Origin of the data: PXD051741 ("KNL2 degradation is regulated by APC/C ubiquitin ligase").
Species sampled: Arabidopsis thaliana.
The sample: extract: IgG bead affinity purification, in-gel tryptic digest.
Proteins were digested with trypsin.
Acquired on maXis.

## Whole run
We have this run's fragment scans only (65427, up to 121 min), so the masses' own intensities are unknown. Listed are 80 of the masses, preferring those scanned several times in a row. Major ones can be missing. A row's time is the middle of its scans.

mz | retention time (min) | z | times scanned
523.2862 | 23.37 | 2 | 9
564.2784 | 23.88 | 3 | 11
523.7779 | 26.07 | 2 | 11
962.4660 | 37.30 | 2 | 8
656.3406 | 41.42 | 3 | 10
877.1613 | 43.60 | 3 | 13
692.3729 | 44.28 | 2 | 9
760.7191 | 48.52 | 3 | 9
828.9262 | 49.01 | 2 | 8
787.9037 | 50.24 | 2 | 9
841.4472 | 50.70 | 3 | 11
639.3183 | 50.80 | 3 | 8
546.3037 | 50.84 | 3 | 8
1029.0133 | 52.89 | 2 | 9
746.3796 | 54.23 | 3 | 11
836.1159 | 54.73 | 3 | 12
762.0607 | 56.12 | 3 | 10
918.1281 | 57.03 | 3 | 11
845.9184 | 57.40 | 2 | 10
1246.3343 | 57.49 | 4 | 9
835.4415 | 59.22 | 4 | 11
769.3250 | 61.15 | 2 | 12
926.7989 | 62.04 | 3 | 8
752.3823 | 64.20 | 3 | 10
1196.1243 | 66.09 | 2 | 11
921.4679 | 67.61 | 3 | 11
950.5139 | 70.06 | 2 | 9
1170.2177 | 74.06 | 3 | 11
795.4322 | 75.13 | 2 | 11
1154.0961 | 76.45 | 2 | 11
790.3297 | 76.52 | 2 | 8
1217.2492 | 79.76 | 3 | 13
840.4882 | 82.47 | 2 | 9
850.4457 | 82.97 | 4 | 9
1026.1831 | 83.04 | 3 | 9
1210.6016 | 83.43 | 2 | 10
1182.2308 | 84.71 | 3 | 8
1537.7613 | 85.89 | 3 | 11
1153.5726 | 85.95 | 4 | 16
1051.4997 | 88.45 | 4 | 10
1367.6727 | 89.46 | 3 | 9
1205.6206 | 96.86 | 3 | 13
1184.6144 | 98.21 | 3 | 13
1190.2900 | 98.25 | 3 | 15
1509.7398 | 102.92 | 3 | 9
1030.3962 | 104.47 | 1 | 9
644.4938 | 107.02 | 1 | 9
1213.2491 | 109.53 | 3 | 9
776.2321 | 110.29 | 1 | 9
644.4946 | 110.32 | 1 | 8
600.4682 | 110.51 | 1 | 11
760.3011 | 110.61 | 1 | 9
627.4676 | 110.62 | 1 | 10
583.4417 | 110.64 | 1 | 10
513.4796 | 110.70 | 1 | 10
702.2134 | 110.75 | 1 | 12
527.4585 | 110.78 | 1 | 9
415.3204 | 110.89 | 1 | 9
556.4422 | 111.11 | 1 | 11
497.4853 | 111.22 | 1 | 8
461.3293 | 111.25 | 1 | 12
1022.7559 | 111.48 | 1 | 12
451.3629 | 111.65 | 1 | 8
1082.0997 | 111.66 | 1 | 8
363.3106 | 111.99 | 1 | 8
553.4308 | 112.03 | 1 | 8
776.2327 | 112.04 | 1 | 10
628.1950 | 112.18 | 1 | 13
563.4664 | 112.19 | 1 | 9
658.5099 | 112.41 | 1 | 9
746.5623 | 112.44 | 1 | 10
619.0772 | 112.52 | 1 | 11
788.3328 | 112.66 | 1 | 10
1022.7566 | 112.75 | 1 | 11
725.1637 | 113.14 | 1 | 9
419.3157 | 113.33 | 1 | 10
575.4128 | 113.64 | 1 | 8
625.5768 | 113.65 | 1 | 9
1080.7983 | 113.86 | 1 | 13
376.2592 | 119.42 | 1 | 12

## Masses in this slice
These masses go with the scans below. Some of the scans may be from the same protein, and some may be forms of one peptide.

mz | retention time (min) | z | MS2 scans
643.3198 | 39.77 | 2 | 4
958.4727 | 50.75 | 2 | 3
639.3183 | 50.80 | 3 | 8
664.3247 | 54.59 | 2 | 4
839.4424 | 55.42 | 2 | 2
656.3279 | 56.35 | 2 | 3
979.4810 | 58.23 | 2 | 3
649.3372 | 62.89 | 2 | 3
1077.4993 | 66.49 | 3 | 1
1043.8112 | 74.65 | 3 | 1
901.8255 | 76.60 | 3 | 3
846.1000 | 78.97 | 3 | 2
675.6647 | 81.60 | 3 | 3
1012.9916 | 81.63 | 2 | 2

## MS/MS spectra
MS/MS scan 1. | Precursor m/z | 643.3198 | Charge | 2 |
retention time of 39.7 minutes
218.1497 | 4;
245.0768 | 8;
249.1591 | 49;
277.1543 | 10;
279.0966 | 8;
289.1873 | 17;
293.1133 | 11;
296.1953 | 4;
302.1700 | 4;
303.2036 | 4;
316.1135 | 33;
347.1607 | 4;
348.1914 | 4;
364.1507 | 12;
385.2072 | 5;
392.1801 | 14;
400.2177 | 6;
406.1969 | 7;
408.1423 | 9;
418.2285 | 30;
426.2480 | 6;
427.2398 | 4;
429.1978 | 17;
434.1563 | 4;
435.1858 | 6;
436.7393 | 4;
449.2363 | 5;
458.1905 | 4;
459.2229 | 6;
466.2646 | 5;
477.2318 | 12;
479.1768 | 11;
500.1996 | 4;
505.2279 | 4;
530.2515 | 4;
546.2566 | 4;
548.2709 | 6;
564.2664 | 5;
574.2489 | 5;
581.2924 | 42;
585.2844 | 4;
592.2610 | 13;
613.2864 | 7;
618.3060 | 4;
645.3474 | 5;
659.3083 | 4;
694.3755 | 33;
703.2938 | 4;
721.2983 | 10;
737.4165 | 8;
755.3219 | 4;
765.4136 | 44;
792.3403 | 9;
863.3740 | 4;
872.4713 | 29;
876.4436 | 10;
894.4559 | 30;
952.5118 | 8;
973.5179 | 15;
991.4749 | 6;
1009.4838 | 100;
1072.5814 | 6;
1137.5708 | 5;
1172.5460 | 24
Candidate sequences: {"LYDEALYEAAK": "99%"}
Matched peaks: 218.15 y2+, 245.08 DE internal, 249.16 a2+, 277.15 b2+, 279.10 YD internal, 289.19 y3+, 293.11 YE internal, 316.11 DEA internal, 348.19 ALY internal, 364.15 YEA internal, 392.18 b3+, 400.22 y4-H2O+, 406.20 LYE internal, 408.14 YDE internal, 418.23 y4+, 429.20 DEAL internal, 435.19 YEAA internal, 477.23 EALY internal, 479.18 YDEA internal, 564.27 y5-NH3+, 574.25 b5-H2O+, 581.29 y5+, 592.26 b5+, 694.38 y6+, 765.41 y7+, 876.44 y8-H2O+, 894.46 y8+, 991.47 y9-H2O+, 1009.48 y9+, 1172.55 y10+

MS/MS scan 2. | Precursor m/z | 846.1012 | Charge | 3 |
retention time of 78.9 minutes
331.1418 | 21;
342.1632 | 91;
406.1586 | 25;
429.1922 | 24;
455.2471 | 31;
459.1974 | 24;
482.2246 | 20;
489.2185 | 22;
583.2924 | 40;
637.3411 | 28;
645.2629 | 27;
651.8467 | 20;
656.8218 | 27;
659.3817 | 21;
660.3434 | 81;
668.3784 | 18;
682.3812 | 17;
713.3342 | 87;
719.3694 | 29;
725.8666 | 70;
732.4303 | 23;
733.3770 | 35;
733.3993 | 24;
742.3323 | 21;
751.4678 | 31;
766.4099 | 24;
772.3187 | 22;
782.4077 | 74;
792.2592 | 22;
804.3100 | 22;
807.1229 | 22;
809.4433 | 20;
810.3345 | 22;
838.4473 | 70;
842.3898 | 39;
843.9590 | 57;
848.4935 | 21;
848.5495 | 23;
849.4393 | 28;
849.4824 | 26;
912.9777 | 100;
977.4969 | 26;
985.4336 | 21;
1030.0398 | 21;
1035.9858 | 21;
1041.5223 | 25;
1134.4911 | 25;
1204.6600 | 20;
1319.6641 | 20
Candidate sequences: {"(ac)-LGEIEEFILMPNVANLQHVGDR": "40%"}
Matched peaks: 342.16 b3+, 406.16 EEF internal, 455.25 b4+, 583.29 y5+, 660.34 y12++, 713.33 b6+, 725.87 y13++, 782.41 y14++, 842.39 b7-H2O+, 1041.52 y18++, 1319.66 y12+

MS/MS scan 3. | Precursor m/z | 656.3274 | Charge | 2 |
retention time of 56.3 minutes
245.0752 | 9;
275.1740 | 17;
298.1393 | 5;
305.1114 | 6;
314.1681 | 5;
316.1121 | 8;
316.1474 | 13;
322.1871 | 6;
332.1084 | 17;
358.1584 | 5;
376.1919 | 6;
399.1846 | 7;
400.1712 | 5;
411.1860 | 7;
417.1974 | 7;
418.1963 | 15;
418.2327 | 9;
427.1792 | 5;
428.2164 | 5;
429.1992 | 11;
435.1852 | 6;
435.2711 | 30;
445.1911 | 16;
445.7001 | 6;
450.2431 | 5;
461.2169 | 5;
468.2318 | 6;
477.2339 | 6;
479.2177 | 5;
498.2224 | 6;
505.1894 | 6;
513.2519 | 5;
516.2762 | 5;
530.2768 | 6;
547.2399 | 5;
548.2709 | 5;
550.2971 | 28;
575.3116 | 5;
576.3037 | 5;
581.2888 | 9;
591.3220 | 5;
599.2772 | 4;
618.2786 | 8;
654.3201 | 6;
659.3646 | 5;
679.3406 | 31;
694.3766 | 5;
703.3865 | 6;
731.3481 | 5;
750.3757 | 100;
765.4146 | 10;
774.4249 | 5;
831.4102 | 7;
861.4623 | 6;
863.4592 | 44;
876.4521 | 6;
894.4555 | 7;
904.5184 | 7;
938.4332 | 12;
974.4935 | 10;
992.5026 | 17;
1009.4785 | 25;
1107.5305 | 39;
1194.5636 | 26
Relative to scan 1, the neutral mass is about 26.02 Da heavier. The peaks in common include scan 1's y4+, y5+, y6+, y7+, y8+ and y9+. Moved by the same mass: that scan's b3+ to 418.20, b5+ to 618.28.
Candidate sequences: {"(+26)-LYDEALYEAAK": "90%"}
Matched peaks: 275.17 a2+, 418.20 b3+, 418.23 y4+, 547.24 b4+, 581.29 y5+, 618.28 b5+, 694.38 y6+, 731.35 b6+, 765.41 y7+, 876.45 y8-H2O+, 894.46 y8+, 1009.48 y9+

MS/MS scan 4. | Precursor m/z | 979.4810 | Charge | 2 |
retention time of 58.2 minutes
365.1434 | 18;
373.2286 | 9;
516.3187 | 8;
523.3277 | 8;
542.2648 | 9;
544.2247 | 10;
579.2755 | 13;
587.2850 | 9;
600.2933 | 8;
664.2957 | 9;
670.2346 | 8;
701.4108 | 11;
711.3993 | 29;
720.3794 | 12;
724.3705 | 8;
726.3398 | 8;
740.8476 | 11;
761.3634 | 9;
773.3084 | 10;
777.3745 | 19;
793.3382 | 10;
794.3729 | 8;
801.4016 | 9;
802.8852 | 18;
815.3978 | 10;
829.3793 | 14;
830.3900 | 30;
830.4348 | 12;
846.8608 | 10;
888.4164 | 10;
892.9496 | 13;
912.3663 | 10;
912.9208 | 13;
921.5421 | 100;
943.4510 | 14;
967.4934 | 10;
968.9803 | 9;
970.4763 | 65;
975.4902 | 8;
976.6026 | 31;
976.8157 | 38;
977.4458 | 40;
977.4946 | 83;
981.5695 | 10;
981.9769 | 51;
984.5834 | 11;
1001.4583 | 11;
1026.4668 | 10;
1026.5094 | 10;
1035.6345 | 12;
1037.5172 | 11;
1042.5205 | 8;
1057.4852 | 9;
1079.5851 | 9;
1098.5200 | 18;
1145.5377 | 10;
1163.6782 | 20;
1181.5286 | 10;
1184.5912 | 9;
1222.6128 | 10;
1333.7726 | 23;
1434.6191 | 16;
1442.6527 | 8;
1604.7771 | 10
Candidate sequences: no reliable match

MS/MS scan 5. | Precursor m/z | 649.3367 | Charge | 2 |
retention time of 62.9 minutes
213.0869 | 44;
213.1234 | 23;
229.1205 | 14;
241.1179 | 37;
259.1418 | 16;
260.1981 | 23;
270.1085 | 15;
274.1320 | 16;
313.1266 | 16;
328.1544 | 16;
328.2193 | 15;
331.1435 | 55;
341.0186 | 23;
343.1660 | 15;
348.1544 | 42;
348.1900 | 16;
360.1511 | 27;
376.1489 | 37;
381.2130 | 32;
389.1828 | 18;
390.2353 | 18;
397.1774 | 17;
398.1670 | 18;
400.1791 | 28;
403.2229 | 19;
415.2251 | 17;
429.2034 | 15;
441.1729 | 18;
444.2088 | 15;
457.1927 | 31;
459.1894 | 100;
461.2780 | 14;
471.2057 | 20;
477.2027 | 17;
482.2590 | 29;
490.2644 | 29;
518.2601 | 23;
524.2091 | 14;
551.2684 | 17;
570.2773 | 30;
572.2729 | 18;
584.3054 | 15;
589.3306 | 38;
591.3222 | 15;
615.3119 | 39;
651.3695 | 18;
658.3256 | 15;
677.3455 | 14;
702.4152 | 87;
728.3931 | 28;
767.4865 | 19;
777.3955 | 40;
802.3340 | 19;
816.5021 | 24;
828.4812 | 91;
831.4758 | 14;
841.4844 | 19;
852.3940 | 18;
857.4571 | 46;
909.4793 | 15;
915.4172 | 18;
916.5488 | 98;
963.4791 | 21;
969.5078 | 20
Candidate sequences: {"(+26)-VDSELIYAYAK": "35%"}
Matched peaks: 213.12 a2+, 241.12 b2+, 328.15 b3+, 381.21 y3+, 457.19 b4+, 570.28 b5+, 615.31 y5+, 728.39 y6+, 841.48 y7+

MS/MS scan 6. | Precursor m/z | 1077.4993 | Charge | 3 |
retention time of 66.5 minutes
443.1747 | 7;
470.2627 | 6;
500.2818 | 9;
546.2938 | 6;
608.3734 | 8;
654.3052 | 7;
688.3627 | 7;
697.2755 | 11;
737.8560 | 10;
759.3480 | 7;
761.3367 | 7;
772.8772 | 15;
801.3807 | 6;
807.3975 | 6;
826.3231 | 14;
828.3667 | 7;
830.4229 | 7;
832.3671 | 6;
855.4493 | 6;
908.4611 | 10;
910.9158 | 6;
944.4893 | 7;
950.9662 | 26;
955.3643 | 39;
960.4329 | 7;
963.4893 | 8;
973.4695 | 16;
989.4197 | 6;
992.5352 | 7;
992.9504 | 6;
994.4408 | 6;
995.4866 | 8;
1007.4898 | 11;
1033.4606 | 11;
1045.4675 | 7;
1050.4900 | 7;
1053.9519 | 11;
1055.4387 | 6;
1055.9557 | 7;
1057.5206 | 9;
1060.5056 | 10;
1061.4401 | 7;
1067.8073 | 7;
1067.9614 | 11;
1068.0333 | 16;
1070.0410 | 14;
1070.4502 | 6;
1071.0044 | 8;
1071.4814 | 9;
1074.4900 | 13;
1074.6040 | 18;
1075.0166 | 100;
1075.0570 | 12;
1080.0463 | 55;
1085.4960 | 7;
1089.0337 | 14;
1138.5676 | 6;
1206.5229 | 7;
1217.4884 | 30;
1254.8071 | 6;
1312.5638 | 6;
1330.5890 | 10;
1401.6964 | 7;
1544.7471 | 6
Candidate sequences: {"M(ox)IAVQSNNVSAVNEALNEIYVEEEDYDR": "90%"}
Matched peaks: 470.26 LNEI internal, 697.28 y5+, 826.32 y6+, 955.36 y7+, 973.47 b9+, 1050.49 y17++, 1060.51 b10+, 1071.48 precursor-H2O+++, 1217.49 y9+, 1312.56 y10-H2O+, 1330.59 y10+, 1544.75 b15+

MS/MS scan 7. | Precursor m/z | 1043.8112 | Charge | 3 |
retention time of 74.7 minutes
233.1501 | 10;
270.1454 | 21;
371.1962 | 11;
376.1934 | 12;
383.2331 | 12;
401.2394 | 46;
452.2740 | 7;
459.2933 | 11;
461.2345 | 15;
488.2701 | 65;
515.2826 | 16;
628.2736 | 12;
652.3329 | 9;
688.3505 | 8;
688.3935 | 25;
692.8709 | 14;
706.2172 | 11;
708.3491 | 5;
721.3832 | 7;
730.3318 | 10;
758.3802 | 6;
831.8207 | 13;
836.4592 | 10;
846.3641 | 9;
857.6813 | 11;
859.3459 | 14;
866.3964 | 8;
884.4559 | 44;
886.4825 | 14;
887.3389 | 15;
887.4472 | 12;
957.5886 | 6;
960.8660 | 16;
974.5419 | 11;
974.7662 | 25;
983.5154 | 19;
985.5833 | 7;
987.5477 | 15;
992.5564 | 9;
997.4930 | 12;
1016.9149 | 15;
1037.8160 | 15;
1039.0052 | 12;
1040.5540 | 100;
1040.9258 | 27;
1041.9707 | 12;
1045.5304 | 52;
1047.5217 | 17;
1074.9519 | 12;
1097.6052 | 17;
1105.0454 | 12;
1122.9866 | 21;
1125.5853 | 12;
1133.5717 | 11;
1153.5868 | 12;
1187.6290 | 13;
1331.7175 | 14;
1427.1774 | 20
Candidate sequences: {"DC(cam)M(ox)ETASQSGEHELAEQLLVYFIEQGK via the M+1 peak": "90%"}
Matched peaks: 461.23 y4+, 706.22 b6-H2O+, 721.38 y6+, 831.82 b15++, 884.46 y7+, 887.34 b16-H2O++, 983.52 y8+, 1016.91 b18++, 1122.99 b20++, 1427.18 y25++

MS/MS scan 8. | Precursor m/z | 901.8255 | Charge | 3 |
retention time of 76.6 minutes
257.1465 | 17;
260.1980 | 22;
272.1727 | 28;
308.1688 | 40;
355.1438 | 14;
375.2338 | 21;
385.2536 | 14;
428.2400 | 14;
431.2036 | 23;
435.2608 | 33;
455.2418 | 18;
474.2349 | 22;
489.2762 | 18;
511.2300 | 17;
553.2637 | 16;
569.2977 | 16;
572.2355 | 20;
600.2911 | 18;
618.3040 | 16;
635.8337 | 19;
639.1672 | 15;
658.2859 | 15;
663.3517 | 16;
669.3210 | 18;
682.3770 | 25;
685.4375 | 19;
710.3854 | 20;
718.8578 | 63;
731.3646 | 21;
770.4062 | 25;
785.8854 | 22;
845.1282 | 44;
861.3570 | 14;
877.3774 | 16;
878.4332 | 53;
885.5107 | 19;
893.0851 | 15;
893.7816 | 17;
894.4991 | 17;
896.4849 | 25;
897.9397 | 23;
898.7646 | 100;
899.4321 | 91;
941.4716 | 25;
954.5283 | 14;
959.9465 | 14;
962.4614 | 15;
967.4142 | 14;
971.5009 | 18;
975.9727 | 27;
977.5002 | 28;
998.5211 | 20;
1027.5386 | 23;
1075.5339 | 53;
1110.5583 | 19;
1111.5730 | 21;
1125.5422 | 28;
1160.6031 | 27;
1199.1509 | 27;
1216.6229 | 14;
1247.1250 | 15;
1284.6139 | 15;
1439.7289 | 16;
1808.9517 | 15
Candidate sequences: {"AVHFYLQEHPDIINDLLNVLALR": "90%"}
Matched peaks: 308.17 b3+, 455.24 b4+, 600.29 b5-H2O+, 618.30 b5+, 669.32 b11++, 685.44 y6+, 845.13 y21+++, 1125.54 b9+

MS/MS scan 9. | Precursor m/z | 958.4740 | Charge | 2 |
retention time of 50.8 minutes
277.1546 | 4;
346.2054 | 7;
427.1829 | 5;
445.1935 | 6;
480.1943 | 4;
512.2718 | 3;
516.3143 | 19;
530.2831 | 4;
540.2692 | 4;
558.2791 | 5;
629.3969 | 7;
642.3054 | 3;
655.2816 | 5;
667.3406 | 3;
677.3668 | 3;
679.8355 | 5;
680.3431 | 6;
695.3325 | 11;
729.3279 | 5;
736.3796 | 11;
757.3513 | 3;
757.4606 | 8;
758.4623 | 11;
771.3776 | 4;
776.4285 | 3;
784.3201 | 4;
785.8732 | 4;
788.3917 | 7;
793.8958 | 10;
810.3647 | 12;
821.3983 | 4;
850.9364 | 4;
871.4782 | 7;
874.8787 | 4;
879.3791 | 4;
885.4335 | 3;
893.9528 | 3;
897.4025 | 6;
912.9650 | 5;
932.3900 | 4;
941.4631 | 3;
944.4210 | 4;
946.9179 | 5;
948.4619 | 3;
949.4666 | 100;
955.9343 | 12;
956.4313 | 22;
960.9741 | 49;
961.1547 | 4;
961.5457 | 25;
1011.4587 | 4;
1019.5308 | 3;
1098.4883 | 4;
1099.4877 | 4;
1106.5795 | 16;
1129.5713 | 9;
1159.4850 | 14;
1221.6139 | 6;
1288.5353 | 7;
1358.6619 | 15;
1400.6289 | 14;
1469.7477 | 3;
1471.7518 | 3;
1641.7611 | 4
Candidate sequences: {"ESIDLHDSFDQIGLAQK": "99%"}
Matched peaks: 346.21 y3+, 427.18 b4-H2O+, 445.19 b4+, 516.31 y5+, 530.28 a5+, 540.27 b5-H2O+, 558.28 b5+, 629.40 y6+, 667.34 a6+, 679.84 y12++, 680.34 y12++ 13C, 695.33 b6+, 729.33 b13++, 736.38 y13++, 757.46 y7+, 785.87 b14++, 793.90 y14++, 810.36 b7+, 821.40 b15++, 879.38 b8-H2O+, 885.43 b16++, 893.95 y16++, 897.40 b8+, 949.47 precursor-H2O++, 1106.58 y10+, 1159.49 b10+, 1221.61 y11+, 1358.66 y12+, 1400.63 b12+, 1471.75 y13+, 1641.76 b15+

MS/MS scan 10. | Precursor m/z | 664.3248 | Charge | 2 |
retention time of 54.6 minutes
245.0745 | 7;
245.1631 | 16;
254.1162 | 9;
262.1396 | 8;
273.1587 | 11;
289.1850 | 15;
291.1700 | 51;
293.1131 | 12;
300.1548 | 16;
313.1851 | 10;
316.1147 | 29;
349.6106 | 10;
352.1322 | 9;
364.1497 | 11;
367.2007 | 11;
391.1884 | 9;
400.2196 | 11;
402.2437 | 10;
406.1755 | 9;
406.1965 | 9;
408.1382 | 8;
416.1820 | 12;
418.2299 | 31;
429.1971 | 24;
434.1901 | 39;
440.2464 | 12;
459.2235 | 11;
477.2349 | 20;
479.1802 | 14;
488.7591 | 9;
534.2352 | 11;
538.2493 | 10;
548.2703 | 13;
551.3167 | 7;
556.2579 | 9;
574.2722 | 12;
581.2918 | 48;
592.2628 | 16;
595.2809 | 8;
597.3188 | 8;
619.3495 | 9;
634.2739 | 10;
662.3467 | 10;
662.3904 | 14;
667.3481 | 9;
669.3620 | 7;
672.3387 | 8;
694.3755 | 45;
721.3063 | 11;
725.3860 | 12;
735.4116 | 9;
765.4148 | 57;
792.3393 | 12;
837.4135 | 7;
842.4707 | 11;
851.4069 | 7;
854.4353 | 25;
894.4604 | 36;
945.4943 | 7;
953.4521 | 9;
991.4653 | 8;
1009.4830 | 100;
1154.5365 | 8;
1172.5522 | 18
Relative to scan 1, the neutral mass is about 42.01 Da heavier. The peaks in common include scan 1's y3+, y4+, y5+, y6+, y7+, y8+, y9+ and y10+. Moved by the same mass: that scan's b3+ to 434.19, b5+ to 634.27.
Candidate sequences: {"(ac)-LYDEALYEAAK": "85%"}
Matched peaks: 245.07 DE internal, 289.19 y3+, 291.17 a2+, 293.11 YE internal, 316.11 DEA internal, 364.15 YEA internal, 400.22 y4-H2O+, 406.20 a3+, 408.14 YDE internal, 416.18 b3-H2O+, 418.23 y4+, 429.20 DEAL internal, 434.19 b3+, 477.23 EALY internal, 479.18 YDEA internal, 581.29 y5+, 634.27 b5+, 694.38 y6+, 765.41 y7+, 894.46 y8+, 991.47 y9-H2O+, 1009.48 y9+, 1154.54 y10-H2O+, 1172.55 y10+

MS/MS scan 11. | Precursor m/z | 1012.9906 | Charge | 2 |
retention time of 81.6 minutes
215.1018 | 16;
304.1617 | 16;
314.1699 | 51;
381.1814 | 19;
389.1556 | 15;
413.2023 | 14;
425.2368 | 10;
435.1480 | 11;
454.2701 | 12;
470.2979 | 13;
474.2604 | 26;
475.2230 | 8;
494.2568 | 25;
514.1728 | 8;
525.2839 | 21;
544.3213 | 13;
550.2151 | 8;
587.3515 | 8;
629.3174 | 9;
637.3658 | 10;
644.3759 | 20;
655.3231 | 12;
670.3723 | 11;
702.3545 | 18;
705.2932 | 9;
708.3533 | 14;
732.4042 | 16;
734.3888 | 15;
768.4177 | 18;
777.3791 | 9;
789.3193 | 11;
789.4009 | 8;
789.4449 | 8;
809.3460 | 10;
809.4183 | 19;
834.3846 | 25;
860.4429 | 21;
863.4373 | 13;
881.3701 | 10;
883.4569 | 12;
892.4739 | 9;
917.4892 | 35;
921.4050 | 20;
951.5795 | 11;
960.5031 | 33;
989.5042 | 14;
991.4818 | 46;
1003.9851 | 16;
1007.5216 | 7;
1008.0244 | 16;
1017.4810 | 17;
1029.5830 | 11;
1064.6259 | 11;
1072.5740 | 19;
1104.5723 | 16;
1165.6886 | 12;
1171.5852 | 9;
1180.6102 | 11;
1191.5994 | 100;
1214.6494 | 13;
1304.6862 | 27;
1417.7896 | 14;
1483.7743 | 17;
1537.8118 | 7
Candidate sequences: {"GC(cam)FNELISLMESGLGLER": "99%"}
Matched peaks: 304.16 y2+, 474.26 y4+, 587.35 y5+, 644.38 y6+, 834.38 b7+, 860.44 y8+, 921.41 b8+, 991.48 y9+, 1003.99 precursor-H2O++, 1017.48 b9-NH3+, 1104.57 y10+, 1191.60 y11+, 1304.69 y12+, 1417.79 y13+

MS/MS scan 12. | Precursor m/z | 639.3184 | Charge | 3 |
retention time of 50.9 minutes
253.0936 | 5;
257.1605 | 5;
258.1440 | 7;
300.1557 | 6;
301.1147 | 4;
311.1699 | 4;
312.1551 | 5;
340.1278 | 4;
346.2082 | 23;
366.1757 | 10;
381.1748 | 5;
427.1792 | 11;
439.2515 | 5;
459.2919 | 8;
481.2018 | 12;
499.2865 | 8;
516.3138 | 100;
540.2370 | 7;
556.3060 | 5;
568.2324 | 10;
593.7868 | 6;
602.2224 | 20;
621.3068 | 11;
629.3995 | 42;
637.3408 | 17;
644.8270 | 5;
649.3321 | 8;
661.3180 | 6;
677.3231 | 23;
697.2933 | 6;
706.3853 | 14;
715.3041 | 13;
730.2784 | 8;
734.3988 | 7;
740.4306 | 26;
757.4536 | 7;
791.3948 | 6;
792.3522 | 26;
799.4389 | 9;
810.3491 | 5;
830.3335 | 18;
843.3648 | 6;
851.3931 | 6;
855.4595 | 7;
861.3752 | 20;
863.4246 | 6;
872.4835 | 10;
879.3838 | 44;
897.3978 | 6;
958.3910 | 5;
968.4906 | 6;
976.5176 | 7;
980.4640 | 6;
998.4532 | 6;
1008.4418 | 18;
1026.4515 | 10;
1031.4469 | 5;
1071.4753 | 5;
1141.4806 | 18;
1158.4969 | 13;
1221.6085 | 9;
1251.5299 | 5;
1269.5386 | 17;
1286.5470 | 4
Same neutral mass as scan 9, in a different charge state and at about the same time. Shared peaks include that scan's b8+, y3+, y5+, y6+, y7+ and y11+.
Candidate sequences: {"ESIDLHDSFDQIGLAQK": "99%"}
Matched peaks: 253.09 HD internal, 257.16 y2-H2O+, 258.14 y2-NH3+, 312.16 b3-H2O+, 340.13 HDS internal, 346.21 y3+, 366.18 DLH internal, 427.18 b4-H2O+, 459.29 y4+, 481.20 DLHD internal, 499.29 y5-NH3+, 516.31 y5+, 629.40 y6+, 677.32 b6-H2O+, 740.43 y7-NH3+, 757.45 y7+, 792.35 b7-H2O+, 855.46 y8-NH3+, 872.48 y8+, 879.38 b8-H2O+, 897.40 b8+, 1026.45 b9-H2O+, 1141.48 b10-H2O+, 1221.61 y11+, 1269.54 b11-H2O+

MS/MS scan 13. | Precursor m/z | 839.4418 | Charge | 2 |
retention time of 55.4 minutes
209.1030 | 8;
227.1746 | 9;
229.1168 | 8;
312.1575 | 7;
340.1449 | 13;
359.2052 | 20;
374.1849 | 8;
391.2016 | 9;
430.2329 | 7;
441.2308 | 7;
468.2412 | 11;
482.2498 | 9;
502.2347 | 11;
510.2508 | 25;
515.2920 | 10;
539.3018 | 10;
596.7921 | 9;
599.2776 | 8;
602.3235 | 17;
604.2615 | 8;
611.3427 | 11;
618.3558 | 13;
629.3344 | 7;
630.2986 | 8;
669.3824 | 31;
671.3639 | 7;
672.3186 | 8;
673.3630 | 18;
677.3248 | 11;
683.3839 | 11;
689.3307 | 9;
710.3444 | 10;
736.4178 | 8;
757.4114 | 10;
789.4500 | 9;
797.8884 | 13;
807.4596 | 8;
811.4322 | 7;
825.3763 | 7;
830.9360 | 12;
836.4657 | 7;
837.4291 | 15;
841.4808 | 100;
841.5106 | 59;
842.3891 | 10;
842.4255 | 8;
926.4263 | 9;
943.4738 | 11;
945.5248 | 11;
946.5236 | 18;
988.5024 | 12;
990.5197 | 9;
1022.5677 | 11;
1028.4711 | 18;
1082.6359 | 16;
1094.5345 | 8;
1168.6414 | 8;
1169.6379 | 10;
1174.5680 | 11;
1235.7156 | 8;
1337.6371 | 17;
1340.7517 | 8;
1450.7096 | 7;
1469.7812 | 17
Candidate sequences: {"AHMGIFTELGVLYAR": "60%"}
Matched peaks: 209.10 b2+, 340.14 b3+, 510.25 b5+, 830.94 precursor-NH3++, 1168.64 y10+, 1169.64 y10+ 13C, 1469.78 y13+

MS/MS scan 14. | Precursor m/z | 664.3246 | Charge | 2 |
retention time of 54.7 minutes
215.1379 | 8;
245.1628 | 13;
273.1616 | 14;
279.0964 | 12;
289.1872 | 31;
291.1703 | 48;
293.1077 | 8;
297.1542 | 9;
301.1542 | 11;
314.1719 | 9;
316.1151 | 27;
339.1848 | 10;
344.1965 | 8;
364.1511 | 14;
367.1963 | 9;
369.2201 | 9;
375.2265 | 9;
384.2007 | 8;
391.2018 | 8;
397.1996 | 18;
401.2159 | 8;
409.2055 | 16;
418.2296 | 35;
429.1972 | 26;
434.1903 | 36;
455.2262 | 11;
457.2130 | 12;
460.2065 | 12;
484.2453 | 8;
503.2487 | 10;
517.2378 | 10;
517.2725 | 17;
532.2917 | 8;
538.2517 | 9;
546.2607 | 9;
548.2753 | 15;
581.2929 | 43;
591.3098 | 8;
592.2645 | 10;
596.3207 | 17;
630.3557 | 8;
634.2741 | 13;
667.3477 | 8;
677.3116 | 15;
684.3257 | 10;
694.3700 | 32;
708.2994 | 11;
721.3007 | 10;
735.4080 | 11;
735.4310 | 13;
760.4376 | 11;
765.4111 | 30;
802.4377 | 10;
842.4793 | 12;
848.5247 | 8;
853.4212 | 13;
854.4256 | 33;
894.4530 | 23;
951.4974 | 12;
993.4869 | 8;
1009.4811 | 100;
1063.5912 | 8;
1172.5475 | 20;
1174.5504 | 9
Same precursor as scan 10 and at about the same time. Recurring here: that scan's y3+, y4+, y5+, y6+, y7+, y8+, y9+ and y10+.
Candidate sequences: {"(ac)-LYDEALYEAAK": "90%"}
Matched peaks: 279.10 YD internal, 289.19 y3+, 291.17 a2+, 301.15 b2-H2O+, 314.17 EAL internal, 316.12 DEA internal, 364.15 YEA internal, 418.23 y4+, 429.20 DEAL internal, 434.19 b3+, 581.29 y5+, 634.27 b5+, 694.37 y6+, 765.41 y7+, 894.45 y8+, 1009.48 y9+, 1172.55 y10+

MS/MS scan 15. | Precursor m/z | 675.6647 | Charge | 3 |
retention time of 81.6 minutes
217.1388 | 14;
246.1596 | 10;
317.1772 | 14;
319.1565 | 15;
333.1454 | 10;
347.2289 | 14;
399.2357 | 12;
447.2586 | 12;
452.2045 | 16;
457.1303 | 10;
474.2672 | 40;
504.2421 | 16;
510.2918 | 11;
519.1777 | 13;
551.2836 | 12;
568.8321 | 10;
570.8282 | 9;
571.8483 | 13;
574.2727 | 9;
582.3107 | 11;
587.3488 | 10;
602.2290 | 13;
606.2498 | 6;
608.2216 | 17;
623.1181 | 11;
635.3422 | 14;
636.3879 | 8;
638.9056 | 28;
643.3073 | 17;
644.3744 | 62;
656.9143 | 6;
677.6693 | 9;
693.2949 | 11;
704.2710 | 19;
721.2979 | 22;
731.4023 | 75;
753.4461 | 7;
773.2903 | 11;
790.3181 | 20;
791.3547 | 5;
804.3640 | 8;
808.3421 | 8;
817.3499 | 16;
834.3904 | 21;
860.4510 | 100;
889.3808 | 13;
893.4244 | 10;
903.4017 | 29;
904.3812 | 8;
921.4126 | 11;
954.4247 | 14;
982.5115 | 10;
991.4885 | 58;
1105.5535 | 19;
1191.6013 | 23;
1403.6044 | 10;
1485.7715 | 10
Same neutral mass as scan 11, in a different charge state and at about the same time. Recurring here: scan 11's b7+, b8+, y4+, y5+, y6+, y8+, y9+ and y11+.
Candidate sequences: {"GC(cam)FNELISLMESGLGLER": "99%"}
Matched peaks: 399.24 y3-H2O+, 474.27 y4+, 504.24 FNEL internal, 587.35 y5+, 608.22 b5+, 644.37 y6+, 704.27 b6-NH3+, 721.30 b6+, 731.40 y7+, 817.35 b7-NH3+, 834.39 b7+, 860.45 y8+, 893.42 a8+, 903.40 b8-H2O+, 904.38 b8-NH3+, 921.41 b8+, 991.49 y9+, 1191.60 y11+

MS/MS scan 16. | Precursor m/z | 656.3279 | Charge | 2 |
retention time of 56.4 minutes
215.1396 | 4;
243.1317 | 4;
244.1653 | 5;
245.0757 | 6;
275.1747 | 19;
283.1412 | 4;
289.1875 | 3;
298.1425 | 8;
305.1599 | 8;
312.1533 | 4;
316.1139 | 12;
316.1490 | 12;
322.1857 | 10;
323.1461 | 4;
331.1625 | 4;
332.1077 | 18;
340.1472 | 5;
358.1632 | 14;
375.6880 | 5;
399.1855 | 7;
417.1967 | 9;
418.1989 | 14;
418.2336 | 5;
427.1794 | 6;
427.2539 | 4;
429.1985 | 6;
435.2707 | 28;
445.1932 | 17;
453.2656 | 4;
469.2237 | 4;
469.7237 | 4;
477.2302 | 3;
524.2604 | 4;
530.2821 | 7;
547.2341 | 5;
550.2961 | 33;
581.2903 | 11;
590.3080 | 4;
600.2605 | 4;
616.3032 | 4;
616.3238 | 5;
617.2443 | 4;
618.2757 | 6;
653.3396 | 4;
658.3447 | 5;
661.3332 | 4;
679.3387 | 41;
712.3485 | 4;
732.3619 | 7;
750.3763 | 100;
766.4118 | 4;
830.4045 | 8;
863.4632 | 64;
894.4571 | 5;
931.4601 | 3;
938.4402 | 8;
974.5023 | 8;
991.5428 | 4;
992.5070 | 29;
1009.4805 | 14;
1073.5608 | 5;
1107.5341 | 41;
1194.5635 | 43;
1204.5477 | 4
Candidate sequences: {"(+26)-LYDEALYEAAK": "40%"}
Matched peaks: 275.17 a2+, 289.19 y3+, 418.20 b3+, 418.23 y4+, 547.23 b4+, 581.29 y5+, 600.26 b5-H2O+, 618.28 b5+, 894.46 y8+, 1009.48 y9+

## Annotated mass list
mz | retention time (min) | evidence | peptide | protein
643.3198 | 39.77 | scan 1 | LYDEALYEAAK | CHC2 (or a close relative)
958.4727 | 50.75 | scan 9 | ESIDLHDSFDQIGLAQK | CHC2 (or a close relative)
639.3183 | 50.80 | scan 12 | ESIDLHDSFDQIGLAQK | CHC2 (or a close relative)
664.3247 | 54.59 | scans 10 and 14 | (ac)-LYDEALYEAAK | CHC2 (or a close relative)
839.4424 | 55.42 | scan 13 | AHMGIFTELGVLYAR (uncertain) | CHC2 (or a close relative), if the peptide is right
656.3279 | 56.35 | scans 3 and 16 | (+26)-LYDEALYEAAK | CHC2 (or a close relative)
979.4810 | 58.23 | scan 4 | unassigned | -
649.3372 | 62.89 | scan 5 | (+26)-VDSELIYAYAK (only a guess) | CHC2 (or a close relative), if the peptide is right
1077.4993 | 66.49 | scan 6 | M(ox)IAVQSNNVSAVNEALNEIYVEEEDYDR | CHC2
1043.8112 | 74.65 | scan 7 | DC(cam)M(ox)ETASQSGEHELAEQLLVYFIEQGK via the M+1 peak | CHC2
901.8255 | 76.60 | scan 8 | AVHFYLQEHPDIINDLLNVLALR | CHC2 (or a close relative)
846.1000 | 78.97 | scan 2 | (ac)-LGEIEEFILMPNVANLQHVGDR (only a guess) | CHC2 (or a close relative), if the peptide is right
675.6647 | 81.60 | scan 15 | GC(cam)FNELISLMESGLGLER | CHC2 (or a close relative)
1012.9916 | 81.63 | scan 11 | GC(cam)FNELISLMESGLGLER | CHC2 (or a close relative)

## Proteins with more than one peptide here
- Scans 1, 3, 6, 7, 8, 9, 10, 11, 12, 14 and 15: 6 peptides of Clathrin heavy chain 2 (CHC2, Q0WLB5). These scans cover residues 1219-1229, 1308-1325, 1421-1443, 1466-1493, 1496-1512 and 1550-1576 of its 1703 residues. 4 of the peptides could also come from a close relative. Scans 2, 5, 13 and 16 may belong here too.